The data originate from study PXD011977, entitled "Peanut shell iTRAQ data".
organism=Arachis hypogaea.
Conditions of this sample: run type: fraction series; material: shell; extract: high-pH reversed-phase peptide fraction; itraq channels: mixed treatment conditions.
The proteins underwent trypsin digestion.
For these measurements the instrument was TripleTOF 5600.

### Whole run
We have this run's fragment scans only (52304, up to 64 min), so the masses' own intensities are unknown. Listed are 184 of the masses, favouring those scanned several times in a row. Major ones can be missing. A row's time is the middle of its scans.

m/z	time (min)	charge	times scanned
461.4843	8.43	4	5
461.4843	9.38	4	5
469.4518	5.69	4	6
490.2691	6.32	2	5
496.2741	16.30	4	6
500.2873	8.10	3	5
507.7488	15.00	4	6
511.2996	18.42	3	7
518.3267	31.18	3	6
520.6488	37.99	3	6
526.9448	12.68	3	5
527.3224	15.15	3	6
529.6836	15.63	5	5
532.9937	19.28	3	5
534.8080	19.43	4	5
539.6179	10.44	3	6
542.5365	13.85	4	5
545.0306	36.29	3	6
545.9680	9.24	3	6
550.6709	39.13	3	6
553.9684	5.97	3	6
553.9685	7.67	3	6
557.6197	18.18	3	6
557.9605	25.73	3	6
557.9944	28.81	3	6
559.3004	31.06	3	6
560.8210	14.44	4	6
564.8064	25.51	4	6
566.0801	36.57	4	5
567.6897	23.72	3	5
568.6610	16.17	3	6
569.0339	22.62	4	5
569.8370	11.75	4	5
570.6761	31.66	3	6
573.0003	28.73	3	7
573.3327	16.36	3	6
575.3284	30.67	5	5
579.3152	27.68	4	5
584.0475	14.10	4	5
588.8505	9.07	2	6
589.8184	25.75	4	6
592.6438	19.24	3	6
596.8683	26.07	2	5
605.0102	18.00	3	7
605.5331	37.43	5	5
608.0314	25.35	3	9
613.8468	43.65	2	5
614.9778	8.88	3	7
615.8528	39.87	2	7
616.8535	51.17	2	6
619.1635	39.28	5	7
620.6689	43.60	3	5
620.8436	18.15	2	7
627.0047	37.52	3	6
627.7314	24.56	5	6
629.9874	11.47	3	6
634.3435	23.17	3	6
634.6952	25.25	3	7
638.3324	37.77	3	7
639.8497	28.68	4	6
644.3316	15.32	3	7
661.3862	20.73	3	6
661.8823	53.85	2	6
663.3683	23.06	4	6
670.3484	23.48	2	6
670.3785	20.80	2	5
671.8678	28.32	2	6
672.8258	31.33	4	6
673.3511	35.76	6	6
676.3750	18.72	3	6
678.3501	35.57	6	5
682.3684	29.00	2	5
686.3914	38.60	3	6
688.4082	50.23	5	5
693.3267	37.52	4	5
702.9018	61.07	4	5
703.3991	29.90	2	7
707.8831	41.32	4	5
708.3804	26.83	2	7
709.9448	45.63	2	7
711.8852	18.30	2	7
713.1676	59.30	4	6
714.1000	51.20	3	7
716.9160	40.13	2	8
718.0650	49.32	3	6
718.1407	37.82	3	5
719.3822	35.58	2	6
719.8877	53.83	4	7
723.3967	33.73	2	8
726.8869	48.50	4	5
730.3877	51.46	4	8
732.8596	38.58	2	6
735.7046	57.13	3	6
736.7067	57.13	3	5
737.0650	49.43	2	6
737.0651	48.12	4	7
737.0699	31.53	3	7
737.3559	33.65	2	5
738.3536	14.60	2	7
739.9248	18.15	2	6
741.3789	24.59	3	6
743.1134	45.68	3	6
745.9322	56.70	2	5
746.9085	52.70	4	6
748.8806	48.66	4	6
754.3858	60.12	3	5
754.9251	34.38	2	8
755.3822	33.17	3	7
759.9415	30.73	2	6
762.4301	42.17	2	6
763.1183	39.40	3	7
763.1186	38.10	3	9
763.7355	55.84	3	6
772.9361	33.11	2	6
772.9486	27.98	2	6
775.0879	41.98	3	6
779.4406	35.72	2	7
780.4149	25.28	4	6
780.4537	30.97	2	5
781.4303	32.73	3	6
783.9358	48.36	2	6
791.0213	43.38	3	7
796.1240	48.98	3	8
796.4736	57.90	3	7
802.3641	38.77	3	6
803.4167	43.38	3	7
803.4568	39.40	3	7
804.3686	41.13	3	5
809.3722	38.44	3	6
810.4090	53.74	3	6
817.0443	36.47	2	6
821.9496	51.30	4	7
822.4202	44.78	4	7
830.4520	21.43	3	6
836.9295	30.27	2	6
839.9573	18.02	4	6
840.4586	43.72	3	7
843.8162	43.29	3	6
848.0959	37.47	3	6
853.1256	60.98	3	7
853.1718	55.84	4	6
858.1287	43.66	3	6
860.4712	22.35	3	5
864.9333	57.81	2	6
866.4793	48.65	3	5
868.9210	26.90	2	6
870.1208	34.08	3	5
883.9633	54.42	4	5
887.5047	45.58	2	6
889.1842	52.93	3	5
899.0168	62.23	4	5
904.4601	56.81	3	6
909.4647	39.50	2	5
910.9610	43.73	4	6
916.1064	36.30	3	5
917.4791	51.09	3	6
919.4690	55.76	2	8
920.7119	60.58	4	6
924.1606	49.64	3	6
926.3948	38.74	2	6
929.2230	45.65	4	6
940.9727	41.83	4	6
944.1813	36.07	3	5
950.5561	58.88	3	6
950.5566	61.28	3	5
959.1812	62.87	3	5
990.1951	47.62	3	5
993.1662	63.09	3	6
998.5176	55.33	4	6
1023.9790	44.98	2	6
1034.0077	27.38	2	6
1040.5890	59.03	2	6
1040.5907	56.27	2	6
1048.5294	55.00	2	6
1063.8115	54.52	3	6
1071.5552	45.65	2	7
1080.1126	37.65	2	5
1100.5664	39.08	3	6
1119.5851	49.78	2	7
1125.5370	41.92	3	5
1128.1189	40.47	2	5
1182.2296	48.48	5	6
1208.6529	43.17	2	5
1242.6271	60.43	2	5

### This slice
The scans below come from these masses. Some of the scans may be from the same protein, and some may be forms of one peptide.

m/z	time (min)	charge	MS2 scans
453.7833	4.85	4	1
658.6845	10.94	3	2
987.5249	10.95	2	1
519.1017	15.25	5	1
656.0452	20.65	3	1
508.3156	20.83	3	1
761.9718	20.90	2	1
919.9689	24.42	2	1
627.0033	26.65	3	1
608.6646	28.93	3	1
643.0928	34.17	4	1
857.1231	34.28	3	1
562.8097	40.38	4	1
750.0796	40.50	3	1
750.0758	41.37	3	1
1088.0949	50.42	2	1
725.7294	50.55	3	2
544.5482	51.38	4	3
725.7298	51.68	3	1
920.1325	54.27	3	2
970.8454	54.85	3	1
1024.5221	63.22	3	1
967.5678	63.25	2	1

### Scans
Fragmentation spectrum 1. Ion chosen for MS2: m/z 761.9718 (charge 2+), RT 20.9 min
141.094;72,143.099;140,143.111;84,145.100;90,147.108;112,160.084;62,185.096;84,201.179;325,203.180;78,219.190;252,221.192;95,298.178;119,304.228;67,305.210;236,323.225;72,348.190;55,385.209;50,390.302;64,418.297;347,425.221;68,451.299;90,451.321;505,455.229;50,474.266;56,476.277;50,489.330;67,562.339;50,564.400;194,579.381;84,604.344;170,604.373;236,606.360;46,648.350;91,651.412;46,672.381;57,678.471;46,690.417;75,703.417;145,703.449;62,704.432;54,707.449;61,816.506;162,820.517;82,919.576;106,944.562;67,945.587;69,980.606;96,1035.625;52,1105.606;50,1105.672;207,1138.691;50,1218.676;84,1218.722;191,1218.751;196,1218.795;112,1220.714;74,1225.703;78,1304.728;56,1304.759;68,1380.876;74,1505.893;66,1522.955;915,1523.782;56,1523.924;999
Candidate peptides:
* (itraq8)-IADVIQQK(itraq8): secure
Labelled peaks:
305.210 intact tag
390.302 a1
418.297 b1
451.321 y1
489.330 b2
579.381 y2
690.417 y3-NH3
703.417 b4
707.449 y3
816.506 b5
820.517 y4
919.576 y5
944.562 b6
1105.672 y7

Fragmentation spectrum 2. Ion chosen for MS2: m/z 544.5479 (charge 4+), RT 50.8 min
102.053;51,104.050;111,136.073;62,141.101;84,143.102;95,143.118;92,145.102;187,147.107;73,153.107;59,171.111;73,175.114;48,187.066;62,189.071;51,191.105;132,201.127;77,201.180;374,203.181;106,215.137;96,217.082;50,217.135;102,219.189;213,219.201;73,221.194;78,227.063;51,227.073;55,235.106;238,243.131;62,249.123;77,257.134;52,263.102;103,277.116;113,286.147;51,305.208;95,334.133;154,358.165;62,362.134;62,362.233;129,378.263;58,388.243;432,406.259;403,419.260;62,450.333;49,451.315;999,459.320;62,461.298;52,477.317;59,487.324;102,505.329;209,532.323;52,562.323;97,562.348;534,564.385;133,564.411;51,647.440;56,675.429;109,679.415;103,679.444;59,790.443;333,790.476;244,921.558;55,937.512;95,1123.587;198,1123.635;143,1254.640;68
Candidate peptides:
* (itraq8)-TVGLDFEGMIEDIK(itraq8): secure
Labelled peaks:
102.053 imm E
104.050 imm M
378.263 a1
406.259 b1
451.315 y1
487.324 b2-H2O
505.329 b2
562.348 b3
564.411 y2
647.440 a4
675.429 b4
790.476 b5
921.558 y5
937.512 b6
1123.587 b8
1254.640 b9

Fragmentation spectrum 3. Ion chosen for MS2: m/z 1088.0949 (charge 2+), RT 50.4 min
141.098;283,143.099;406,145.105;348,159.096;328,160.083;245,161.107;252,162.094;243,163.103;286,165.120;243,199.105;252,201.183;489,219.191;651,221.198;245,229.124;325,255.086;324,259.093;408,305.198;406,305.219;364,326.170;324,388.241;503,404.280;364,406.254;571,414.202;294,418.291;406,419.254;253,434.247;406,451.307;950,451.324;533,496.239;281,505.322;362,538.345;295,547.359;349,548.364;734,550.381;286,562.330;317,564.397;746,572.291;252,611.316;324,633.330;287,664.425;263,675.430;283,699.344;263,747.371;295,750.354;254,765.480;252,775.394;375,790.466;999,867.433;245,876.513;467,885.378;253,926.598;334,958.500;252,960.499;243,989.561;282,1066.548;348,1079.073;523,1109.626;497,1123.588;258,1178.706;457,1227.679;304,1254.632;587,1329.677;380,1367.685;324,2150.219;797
Same neutral mass as scan 2, in a different charge state and at about the same time. Recurring here: scan 2's b1, b2, b4, b5, b8, b9, y1 and y2.
Candidate peptides:
* (itraq8)-TVGLDFEGMIEDIK(itraq8): secure
Labelled peaks:
406.254 b1
451.324 y1
505.322 b2
564.397 y2
611.316 y8-NH3^2
675.430 b4
790.466 b5
1079.073 precursor-H2O^2
1109.626 y7
1123.588 b8
1254.632 b9

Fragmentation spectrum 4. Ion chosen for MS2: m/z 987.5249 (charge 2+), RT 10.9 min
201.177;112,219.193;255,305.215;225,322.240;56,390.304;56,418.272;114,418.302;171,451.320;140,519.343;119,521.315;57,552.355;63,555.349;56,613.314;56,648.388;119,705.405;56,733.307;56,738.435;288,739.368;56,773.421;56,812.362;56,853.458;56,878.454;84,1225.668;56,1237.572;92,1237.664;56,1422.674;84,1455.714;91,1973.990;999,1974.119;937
Candidate peptides:
* (itraq8)-ITETEGSVDGETK(itraq8): secure
Labelled peaks:
305.215 intact tag
390.304 a1
418.302 b1
451.320 y1
519.343 b2
613.314 y9^2
648.388 b3
738.435 y4
853.458 y5
1422.674 b11
1455.714 y11

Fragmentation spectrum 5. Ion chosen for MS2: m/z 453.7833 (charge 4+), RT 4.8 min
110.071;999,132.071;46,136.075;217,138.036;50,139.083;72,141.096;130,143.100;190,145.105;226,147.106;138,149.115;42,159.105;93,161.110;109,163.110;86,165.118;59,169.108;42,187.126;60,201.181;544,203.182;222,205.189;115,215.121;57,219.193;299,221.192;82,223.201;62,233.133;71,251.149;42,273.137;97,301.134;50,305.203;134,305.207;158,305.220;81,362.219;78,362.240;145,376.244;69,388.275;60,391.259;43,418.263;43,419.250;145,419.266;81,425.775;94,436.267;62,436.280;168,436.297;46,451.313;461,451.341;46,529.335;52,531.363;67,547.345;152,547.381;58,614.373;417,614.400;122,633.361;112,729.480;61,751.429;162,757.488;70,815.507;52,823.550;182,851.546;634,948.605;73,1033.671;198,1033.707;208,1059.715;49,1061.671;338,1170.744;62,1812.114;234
Candidate peptides:
* (itraq8)-GGK(itraq8)PLHYK(itraq8): secure
Labelled peaks:
110.071 imm H
136.075 imm Y
251.149 y3^3
305.207 intact tag
391.259 a2
419.250 b2
451.313 y1
614.373 y2
751.429 y3
823.550 a3
851.546 b3
948.605 b4
1061.671 b5
1812.114 precursor

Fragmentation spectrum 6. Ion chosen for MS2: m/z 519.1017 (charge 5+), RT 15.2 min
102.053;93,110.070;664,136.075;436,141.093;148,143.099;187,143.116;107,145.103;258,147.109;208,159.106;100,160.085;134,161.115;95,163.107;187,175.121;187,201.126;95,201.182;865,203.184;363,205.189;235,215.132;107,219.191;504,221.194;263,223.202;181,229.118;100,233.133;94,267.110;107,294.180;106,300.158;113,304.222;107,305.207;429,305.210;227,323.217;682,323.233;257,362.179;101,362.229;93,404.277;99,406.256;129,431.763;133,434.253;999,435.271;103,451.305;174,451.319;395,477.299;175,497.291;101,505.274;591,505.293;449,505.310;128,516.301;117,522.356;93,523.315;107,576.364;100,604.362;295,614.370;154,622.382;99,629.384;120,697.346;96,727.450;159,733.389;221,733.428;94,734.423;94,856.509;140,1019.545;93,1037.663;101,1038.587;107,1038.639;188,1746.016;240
Candidate peptides:
* (itraq8)-AEDIIK(itraq8)EQVTELYK(itraq8): uncertain
Labelled peaks:
136.075 imm Y
305.210 intact tag
451.319 y1
477.299 a2
505.293 b2
614.370 y2
733.389 b4
856.509 y4
1746.016 y9

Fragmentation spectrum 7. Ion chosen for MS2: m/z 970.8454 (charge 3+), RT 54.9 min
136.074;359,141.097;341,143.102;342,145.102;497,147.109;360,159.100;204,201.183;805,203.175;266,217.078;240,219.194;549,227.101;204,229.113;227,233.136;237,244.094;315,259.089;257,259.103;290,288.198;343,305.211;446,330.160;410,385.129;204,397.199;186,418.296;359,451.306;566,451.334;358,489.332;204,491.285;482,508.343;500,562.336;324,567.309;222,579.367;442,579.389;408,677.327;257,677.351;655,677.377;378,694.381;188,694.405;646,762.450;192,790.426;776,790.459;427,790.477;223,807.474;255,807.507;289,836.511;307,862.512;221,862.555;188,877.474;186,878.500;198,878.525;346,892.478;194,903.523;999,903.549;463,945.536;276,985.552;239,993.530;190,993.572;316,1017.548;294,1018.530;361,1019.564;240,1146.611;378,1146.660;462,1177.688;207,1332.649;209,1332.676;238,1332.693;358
Candidate peptides:
* (itraq8)-WADLIDQN(deam)ASELAALDAIDAGK(itraq8) at M+1: probable
Labelled peaks:
244.094 internal DAG
305.211 intact tag
491.285 b1
508.343 y2
562.336 b2
579.367 y3
677.351 b3
677.377 y4-NH3
694.405 y4
762.450 a4
790.426 b4
790.459 y5-NH3
807.474 y5
878.525 y6
903.523 b5
1146.611 b7
1177.688 y9
1332.676 b9

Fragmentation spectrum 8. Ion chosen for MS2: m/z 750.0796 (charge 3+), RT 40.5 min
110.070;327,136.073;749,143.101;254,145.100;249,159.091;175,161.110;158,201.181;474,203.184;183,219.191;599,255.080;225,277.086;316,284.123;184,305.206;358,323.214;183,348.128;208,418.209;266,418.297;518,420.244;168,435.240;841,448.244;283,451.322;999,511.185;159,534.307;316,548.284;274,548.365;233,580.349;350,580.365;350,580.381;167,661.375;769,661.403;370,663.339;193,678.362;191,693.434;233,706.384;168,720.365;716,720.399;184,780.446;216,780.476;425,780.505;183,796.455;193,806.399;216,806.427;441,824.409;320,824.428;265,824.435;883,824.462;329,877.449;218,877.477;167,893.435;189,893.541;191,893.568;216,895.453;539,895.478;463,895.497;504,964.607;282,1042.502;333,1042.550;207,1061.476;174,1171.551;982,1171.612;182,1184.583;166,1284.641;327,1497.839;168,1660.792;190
Candidate peptides:
* (itraq8)-GDALYAM(ox)ELALSLEK(itraq8): secure
Labelled peaks:
136.073 imm Y
451.322 y1
511.185 internal YAM(ox)E
580.365 y2
661.375 b4
693.434 y3
780.476 y4
806.427 b5-H2O
824.435 b5
877.477 b6-H2O
893.568 y5
895.478 b6
964.607 y6
1042.502 b7
1171.551 b8
1284.641 b9

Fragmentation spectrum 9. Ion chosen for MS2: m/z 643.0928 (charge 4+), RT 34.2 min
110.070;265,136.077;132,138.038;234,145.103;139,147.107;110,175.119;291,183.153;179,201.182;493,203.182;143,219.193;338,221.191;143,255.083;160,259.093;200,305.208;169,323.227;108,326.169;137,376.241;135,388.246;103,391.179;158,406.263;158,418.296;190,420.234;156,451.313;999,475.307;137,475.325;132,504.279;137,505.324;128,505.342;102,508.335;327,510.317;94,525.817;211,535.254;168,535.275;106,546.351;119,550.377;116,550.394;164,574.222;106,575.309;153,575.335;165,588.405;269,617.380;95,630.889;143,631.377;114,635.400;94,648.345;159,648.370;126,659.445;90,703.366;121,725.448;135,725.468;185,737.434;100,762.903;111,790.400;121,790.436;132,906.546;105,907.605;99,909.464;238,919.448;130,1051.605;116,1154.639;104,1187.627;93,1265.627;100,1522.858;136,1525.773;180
Candidate peptides:
* (itraq8)-AVLHPIDPLFDQESQALTDR: secure
Labelled peaks:
110.070 imm H
175.119 y1
326.169 internal PID
475.325 b2
504.279 y4
525.817 b7^2
575.309 y5
588.405 b3
630.889 b9^2
703.366 y6
725.468 b4
790.400 y7
919.448 y8
1522.858 b11

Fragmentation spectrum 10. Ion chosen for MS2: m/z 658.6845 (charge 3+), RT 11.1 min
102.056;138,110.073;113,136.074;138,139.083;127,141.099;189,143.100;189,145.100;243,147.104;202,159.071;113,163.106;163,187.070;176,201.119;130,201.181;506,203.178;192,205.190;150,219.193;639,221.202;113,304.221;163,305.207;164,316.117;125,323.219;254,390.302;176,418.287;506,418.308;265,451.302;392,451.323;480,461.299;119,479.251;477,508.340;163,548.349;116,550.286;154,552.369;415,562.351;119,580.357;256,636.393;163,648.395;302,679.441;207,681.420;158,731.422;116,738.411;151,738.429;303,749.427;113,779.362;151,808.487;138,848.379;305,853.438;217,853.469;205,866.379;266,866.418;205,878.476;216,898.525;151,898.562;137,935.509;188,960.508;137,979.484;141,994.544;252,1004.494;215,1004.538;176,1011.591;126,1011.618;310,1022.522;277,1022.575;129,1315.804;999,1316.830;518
Same neutral mass as scan 4, at another charge and at about the same time. The peaks in common include that scan's b1, b3, y1, y4 and y5.
Candidate peptides:
* (itraq8)-ITETEGSVDGETK(itraq8): secure
Labelled peaks:
102.056 imm E
390.302 a1
418.308 b1
451.323 y1
552.369 y2
648.395 b3
681.420 y3
731.422 b4-H2O
738.429 y4
749.427 b4
853.469 y5
878.476 b5
935.509 b6
994.544 a7
1004.538 b7-H2O
1022.522 b7

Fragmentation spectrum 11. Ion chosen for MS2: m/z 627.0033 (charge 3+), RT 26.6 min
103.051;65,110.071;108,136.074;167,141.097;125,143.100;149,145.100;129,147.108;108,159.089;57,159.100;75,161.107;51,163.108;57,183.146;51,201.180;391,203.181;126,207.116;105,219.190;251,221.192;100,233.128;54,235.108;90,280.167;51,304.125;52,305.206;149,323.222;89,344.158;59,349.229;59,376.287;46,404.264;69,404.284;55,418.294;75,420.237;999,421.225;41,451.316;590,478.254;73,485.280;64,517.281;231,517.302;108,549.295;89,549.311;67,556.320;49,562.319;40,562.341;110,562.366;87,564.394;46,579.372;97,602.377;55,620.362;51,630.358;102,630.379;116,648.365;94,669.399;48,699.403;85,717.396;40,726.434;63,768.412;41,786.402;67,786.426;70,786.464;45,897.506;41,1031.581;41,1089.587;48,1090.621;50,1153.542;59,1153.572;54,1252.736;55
Candidate peptides:
* (itraq8)-DPISSFSDFQK(itraq8): secure
Labelled peaks:
420.237 b1
451.316 y1
517.302 b2
562.341 y2-NH3
579.372 y2
602.377 a3
630.379 b3
699.403 b4-H2O
717.396 b4
726.434 y3
786.426 b5-H2O
1153.572 b8

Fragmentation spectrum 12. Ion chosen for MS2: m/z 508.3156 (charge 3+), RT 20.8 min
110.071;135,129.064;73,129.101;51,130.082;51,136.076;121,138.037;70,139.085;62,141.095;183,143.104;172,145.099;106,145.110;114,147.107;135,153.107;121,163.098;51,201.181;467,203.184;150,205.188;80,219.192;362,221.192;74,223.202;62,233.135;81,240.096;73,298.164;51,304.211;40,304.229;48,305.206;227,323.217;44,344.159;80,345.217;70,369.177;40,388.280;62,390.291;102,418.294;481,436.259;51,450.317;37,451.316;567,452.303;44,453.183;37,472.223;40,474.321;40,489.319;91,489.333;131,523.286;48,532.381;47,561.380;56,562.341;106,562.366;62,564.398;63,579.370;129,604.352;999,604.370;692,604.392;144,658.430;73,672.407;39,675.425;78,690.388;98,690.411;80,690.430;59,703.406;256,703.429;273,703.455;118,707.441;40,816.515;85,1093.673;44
Same neutral mass as scan 1, in a different charge state and at about the same time. Shared peaks include scan 1's b1, b2, b4, b5, y1, y2 and y3.
Candidate peptides:
* (itraq8)-IADVIQQK(itraq8): secure
Labelled peaks:
418.294 b1
451.316 y1
489.333 b2
562.341 y2-NH3
579.370 y2
604.352 b3
690.411 y3-NH3
703.429 b4
707.441 y3
816.515 b5

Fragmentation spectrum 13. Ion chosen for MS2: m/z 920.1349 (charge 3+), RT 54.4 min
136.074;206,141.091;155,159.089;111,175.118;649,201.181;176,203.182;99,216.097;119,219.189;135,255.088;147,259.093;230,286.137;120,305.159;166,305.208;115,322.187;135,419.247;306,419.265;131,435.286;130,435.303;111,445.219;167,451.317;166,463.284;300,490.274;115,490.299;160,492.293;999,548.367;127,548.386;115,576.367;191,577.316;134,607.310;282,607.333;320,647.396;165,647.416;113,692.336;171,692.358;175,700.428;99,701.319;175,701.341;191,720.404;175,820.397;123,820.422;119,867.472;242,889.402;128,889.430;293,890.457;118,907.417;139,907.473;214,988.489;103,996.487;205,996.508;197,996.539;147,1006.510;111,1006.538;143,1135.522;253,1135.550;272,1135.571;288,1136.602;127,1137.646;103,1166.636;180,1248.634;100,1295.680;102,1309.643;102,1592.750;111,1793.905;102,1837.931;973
Candidate peptides:
* (itraq8)-NASDQSVELTNEAVEFLN(deam)GIFR: secure
Labelled peaks:
175.118 y1
286.137 internal LN(deam)G
305.159 y2-NH3
322.187 y2
419.247 b1
490.299 b2
492.293 y4
577.316 b3
607.310 y5
692.358 b4
720.404 y6
820.422 b5
867.472 y7
889.430 b6-H2O
988.489 b7-H2O
996.508 y8
1006.510 b7
1135.550 b8
1166.636 y10
1248.634 b9
1295.680 y11
1592.750 b12

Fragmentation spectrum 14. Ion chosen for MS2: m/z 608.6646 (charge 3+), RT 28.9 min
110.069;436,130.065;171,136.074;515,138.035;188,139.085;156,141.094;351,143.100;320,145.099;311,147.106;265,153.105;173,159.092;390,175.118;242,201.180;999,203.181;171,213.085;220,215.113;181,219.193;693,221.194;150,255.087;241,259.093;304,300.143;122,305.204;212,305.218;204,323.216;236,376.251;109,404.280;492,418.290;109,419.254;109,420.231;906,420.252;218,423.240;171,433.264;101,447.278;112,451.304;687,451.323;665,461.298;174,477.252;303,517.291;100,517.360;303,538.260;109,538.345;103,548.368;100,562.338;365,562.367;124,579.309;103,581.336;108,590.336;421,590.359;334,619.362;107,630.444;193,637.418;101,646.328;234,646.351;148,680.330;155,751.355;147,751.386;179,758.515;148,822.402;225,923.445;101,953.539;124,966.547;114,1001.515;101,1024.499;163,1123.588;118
Candidate peptides:
* (itraq8)-N(deam)GIPLTTAAAAN(deam)FTR: probable
Labelled peaks:
175.118 y1
420.231 b1
423.240 y3
477.252 b2
538.260 y4
562.338 a3
590.336 b3
680.330 y6
751.386 y7
822.402 y8
923.445 y9
1024.499 y10

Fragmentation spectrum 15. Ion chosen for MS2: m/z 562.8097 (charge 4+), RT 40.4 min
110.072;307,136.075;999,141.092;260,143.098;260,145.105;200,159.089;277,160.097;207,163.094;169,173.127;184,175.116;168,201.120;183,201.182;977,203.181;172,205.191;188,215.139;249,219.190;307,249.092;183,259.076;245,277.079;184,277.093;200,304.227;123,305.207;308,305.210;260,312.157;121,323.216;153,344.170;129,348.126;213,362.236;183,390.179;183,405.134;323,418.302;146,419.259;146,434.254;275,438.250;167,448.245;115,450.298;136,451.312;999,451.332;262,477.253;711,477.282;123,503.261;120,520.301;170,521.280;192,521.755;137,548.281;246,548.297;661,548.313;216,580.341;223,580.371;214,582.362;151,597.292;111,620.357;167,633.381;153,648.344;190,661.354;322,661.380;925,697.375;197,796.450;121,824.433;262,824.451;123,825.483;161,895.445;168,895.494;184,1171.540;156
The same neutral mass as scan 8, in a different charge state and at about the same time. Recurring here: scan 8's b4, b5, b6, b8, y1 and y2.
Candidate peptides:
* (itraq8)-GDALYAM(ox)ELALSLEK(itraq8): secure
Labelled peaks:
136.075 imm Y
305.210 intact tag
362.236 b1
451.312 y1
477.253 b2
520.301 a3
548.297 b3
580.371 y2
633.381 a4
661.380 b4
796.450 a5
824.451 b5
895.494 b6
1171.540 b8

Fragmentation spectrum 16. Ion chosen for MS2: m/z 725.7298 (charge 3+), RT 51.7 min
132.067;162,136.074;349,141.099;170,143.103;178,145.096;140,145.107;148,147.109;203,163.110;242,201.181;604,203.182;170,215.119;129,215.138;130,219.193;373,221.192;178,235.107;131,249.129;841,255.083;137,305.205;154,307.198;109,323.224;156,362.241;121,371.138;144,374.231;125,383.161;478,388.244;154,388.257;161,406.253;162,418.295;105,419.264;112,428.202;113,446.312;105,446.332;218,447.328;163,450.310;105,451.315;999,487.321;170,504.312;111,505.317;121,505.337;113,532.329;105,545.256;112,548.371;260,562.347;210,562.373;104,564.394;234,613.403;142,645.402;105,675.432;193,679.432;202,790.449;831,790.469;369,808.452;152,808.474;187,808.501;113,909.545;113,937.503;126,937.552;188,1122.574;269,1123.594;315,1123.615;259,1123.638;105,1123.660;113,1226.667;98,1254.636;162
Same neutral mass as scan 2, in a different charge state. Shared peaks include that scan's b1, b2, b3, b4, b5, b8, b9 and y1.
Candidate peptides:
* (itraq8)-TVGLDFEGMIEDIK(itraq8): secure
Labelled peaks:
406.253 b1
451.315 y1
487.321 b2-H2O
505.337 b2
562.347 b3
564.394 y2
675.432 b4
679.432 y3
790.469 b5
808.474 y4
1123.594 b8
1254.636 b9

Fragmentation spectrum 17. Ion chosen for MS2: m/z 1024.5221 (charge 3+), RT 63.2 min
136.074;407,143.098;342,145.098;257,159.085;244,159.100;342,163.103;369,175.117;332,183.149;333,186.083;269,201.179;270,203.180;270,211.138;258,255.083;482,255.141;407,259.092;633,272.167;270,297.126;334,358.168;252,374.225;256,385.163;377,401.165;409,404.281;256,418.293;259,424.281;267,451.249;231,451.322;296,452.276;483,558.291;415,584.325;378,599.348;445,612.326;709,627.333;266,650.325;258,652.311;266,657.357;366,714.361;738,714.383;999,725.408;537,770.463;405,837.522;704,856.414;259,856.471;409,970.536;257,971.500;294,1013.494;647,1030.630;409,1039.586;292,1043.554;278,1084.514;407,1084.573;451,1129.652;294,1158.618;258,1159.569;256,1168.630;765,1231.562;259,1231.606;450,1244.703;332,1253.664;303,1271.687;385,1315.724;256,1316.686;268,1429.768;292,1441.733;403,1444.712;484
Candidate peptides:
* (itraq8)-FFDPSDAFPLWEFESDVLLSHLR: secure
Labelled peaks:
175.117 y1
424.281 a1
452.276 b1
599.348 b2
714.361 y12-NH3^2
714.383 b3
837.522 y7
1013.494 b6
1039.586 y9
1084.514 b7
1168.630 y10
1231.606 b8
1315.724 y11
1441.733 b10
Another precursor seems to contribute: (itraq8)-SGYIMNTSIAGLENADVFLLVGTQPR (3+, m/z 1024.21): b3 612.326, b4 725.408, y11 1244.703, y13 1429.768

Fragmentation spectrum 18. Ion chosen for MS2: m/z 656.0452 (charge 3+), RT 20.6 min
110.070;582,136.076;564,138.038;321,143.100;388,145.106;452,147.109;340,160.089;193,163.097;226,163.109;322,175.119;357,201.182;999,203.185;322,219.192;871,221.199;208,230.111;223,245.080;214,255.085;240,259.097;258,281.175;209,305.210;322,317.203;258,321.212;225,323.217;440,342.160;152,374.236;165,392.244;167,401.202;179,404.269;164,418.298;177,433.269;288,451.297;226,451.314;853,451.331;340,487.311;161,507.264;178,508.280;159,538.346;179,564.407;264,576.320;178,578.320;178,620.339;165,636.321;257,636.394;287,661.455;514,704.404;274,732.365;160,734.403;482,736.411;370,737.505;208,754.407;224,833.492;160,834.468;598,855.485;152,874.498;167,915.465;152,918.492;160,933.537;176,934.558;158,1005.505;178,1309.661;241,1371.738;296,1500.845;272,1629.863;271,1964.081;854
Candidate peptides: unassigned

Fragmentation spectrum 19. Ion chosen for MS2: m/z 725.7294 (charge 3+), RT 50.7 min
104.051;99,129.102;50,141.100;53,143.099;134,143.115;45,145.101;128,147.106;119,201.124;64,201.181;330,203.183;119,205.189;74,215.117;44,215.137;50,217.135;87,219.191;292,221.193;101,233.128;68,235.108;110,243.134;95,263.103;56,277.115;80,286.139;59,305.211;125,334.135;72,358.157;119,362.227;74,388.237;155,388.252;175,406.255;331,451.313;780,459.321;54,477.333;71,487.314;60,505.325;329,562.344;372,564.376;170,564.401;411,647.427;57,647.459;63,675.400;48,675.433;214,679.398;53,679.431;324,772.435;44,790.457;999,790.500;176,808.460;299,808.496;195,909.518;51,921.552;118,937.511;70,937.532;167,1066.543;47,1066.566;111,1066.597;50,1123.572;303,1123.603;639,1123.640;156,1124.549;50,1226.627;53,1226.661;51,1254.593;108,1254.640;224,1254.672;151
Same precursor as scan 16. The peaks in common include scan 16's b4, b5, b8, b9, y1, y2, y3 and y4.
Candidate peptides:
* (itraq8)-TVGLDFEGMIEDIK(itraq8): secure
Labelled peaks:
104.051 imm M
215.137 internal IE-CO
235.108 internal DF-CO
243.134 internal IE
263.103 internal DF
277.115 internal FE
286.139 internal GLD
305.211 intact tag
334.135 internal FEG
358.157 internal IED
406.255 b1
451.313 y1
477.333 a2
487.314 b2-H2O
505.325 b2
562.344 b3
564.401 y2
675.433 b4
679.431 y3
772.435 b5-H2O
790.457 b5
808.460 y4
921.552 y5
937.532 b6
1066.566 b7
1123.603 b8
1226.627 a9
1254.640 b9

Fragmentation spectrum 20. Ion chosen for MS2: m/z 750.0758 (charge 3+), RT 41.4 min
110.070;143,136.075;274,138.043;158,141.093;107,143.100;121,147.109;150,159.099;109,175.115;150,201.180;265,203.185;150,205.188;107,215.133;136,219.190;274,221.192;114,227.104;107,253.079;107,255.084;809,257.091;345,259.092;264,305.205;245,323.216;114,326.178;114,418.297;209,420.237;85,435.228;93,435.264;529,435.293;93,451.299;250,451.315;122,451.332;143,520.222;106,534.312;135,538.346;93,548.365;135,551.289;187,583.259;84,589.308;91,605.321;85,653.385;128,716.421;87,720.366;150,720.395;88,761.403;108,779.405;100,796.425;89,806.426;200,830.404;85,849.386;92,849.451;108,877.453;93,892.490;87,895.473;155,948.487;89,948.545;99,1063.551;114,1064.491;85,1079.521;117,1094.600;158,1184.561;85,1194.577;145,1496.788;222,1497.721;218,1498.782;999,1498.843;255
Candidate peptides:
* (itraq8)-GDALYAM(ox)ELALSLEK(itraq8): uncertain
Labelled peaks:
136.075 imm Y
451.315 y1
806.426 b5-H2O
895.473 b6

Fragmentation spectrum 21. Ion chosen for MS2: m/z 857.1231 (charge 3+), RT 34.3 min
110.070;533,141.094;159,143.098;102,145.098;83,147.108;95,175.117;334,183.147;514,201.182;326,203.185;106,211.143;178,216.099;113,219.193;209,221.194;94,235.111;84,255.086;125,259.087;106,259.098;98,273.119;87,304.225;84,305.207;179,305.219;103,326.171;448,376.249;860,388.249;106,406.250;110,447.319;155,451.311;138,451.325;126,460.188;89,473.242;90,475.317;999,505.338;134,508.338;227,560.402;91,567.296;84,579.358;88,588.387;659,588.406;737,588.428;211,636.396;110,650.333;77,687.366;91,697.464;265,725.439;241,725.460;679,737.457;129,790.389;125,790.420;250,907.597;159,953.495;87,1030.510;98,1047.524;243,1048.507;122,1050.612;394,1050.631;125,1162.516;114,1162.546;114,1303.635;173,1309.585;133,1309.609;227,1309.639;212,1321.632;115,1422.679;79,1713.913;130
The same neutral mass as scan 9, at another charge and at about the same time. The peaks in common include scan 9's b2, b3, b4 and y1.
Candidate peptides:
* (itraq8)-AVLHPIDPLFDQESQALTDR: secure
Labelled peaks:
110.070 imm H
175.117 y1
211.143 internal PI
216.099 internal SQ
273.119 y2-NH3
326.171 internal PID
376.249 b1
447.319 a2
473.242 internal DPLF
475.317 b2
560.402 a3
588.406 b3
725.460 b4
790.420 y7
1047.524 y9
1050.631 b7
1162.546 y10
1309.609 y11
1422.679 y12

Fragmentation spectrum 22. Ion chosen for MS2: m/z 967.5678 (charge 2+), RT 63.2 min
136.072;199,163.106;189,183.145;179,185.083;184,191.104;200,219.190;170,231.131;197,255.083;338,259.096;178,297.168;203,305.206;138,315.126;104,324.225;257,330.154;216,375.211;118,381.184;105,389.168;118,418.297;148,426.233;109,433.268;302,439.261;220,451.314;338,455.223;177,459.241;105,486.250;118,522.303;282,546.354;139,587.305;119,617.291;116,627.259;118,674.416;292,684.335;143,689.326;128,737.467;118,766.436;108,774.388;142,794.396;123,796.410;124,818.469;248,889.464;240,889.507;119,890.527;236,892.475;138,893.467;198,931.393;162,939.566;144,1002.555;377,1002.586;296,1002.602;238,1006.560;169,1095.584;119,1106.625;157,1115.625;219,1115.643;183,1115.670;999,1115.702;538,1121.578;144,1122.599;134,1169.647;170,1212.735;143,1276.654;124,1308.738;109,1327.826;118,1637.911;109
Candidate peptides: none found

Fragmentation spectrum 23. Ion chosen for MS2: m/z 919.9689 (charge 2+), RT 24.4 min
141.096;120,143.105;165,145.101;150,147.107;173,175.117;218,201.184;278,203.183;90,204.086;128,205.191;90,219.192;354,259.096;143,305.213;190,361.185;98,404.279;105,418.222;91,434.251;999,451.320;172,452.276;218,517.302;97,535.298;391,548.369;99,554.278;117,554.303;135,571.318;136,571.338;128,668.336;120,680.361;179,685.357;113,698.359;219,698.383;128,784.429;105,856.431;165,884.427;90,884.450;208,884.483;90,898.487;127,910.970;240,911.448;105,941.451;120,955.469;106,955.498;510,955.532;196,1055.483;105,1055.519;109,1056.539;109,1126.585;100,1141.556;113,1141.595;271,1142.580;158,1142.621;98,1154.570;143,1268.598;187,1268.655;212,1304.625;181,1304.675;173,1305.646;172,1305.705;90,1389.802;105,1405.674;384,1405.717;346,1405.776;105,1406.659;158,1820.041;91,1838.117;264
Candidate peptides:
* (itraq8)-ETYWGNVNPIGER: secure
Labelled peaks:
175.117 y1
361.185 y3
434.251 b1
517.302 b2-H2O
535.298 b2
554.303 y5-NH3
571.318 y5
668.336 y6-NH3
680.361 b3-H2O
685.357 y6
698.359 b3
784.429 y7
884.450 b4
898.487 y8
910.970 precursor-H2O^2
911.448 precursor-NH3^2
941.451 b5
955.498 y9
1055.519 b6
1141.556 y10
1154.570 b7
1268.598 b8
1304.625 y11
1405.674 y12

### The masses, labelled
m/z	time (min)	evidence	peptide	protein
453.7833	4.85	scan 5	(itraq8)-GGK(itraq8)PLHYK(itraq8)	a variant or close relative of CYC
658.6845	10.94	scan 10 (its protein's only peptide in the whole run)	(itraq8)-ITETEGSVDGETK(itraq8)	Pentatricopeptide repeat-containing protein (A0A445BSL7) (rests on one peptide)
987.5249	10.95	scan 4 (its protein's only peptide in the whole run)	(itraq8)-ITETEGSVDGETK(itraq8)	Pentatricopeptide repeat-containing protein (A0A445BSL7) (rests on one peptide)
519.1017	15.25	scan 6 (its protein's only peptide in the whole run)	(itraq8)-AEDIIK(itraq8)EQVTELYK(itraq8) (only a guess)	Peroxidase (A0A445E6U2), if the peptide is right (rests on one peptide)
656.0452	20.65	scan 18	not assigned	-
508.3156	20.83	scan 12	(itraq8)-IADVIQQK(itraq8)	Aspartate aminotransferase (A0A445CWF5)
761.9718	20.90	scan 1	(itraq8)-IADVIQQK(itraq8)	Aspartate aminotransferase (A0A445CWF5)
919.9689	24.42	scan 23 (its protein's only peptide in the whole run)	(itraq8)-ETYWGNVNPIGER	UDP-glucuronate decarboxylase (A0A445AG99) (rests on one peptide)
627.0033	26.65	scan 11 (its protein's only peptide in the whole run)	(itraq8)-DPISSFSDFQK(itraq8)	AMP-dependent synthetase/ligase domain-containing protein (A0A445B3V9) (rests on one peptide)
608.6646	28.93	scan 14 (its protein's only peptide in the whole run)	(itraq8)-N(deam)GIPLTTAAAAN(deam)FTR	Proteasome subunit beta (A0A445A0P3) (rests on one peptide)
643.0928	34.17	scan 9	(itraq8)-AVLHPIDPLFDQESQALTDR	Mitochondrial Rho GTPase (A0A445CKN2)
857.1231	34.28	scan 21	(itraq8)-AVLHPIDPLFDQESQALTDR	Mitochondrial Rho GTPase (A0A445CKN2)
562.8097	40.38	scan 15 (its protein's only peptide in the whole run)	(itraq8)-GDALYAM(ox)ELALSLEK(itraq8)	Ferritin (A0A444X217) (rests on one peptide)
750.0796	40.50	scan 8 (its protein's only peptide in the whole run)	(itraq8)-GDALYAM(ox)ELALSLEK(itraq8)	Ferritin (A0A444X217) (rests on one peptide)
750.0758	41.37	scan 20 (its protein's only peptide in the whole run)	(itraq8)-GDALYAM(ox)ELALSLEK(itraq8) (uncertain)	Ferritin (A0A444X217), if the peptide is right (rests on one peptide)
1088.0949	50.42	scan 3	(itraq8)-TVGLDFEGMIEDIK(itraq8)	Aspartate aminotransferase (A0A445CWF5)
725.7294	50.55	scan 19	(itraq8)-TVGLDFEGMIEDIK(itraq8)	Aspartate aminotransferase (A0A445CWF5)
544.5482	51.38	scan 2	(itraq8)-TVGLDFEGMIEDIK(itraq8)	Aspartate aminotransferase (A0A445CWF5)
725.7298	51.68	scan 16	(itraq8)-TVGLDFEGMIEDIK(itraq8)	Aspartate aminotransferase (A0A445CWF5)
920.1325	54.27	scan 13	(itraq8)-NASDQSVELTNEAVEFLN(deam)GIFR	Mitochondrial Rho GTPase (A0A445CKN2)
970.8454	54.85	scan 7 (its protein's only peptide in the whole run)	(itraq8)-WADLIDQN(deam)ASELAALDAIDAGK(itraq8) at M+1	Aldehyde dehydrogenase 1 (A0A444Z013) (rests on one peptide)
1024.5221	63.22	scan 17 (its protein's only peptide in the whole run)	(itraq8)-FFDPSDAFPLWEFESDVLLSHLR	SHSP domain-containing protein (A0A444Y5B8) (rests on one peptide)
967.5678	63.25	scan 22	not assigned	-

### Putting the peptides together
- Scans 1, 2, 3, 12, 16 and 19: 2 peptides of Aspartate aminotransferase (Ahy_A06g030505, A0A445CWF5). These scans cover residues 216-229 and 259-266 of its 464 residues.
- Scans 9, 13 and 21: 2 peptides of Mitochondrial Rho GTPase (Ahy_A06g026511, A0A445CKN2). These scans cover residues 175-194 and 303-324 of its 644 residues.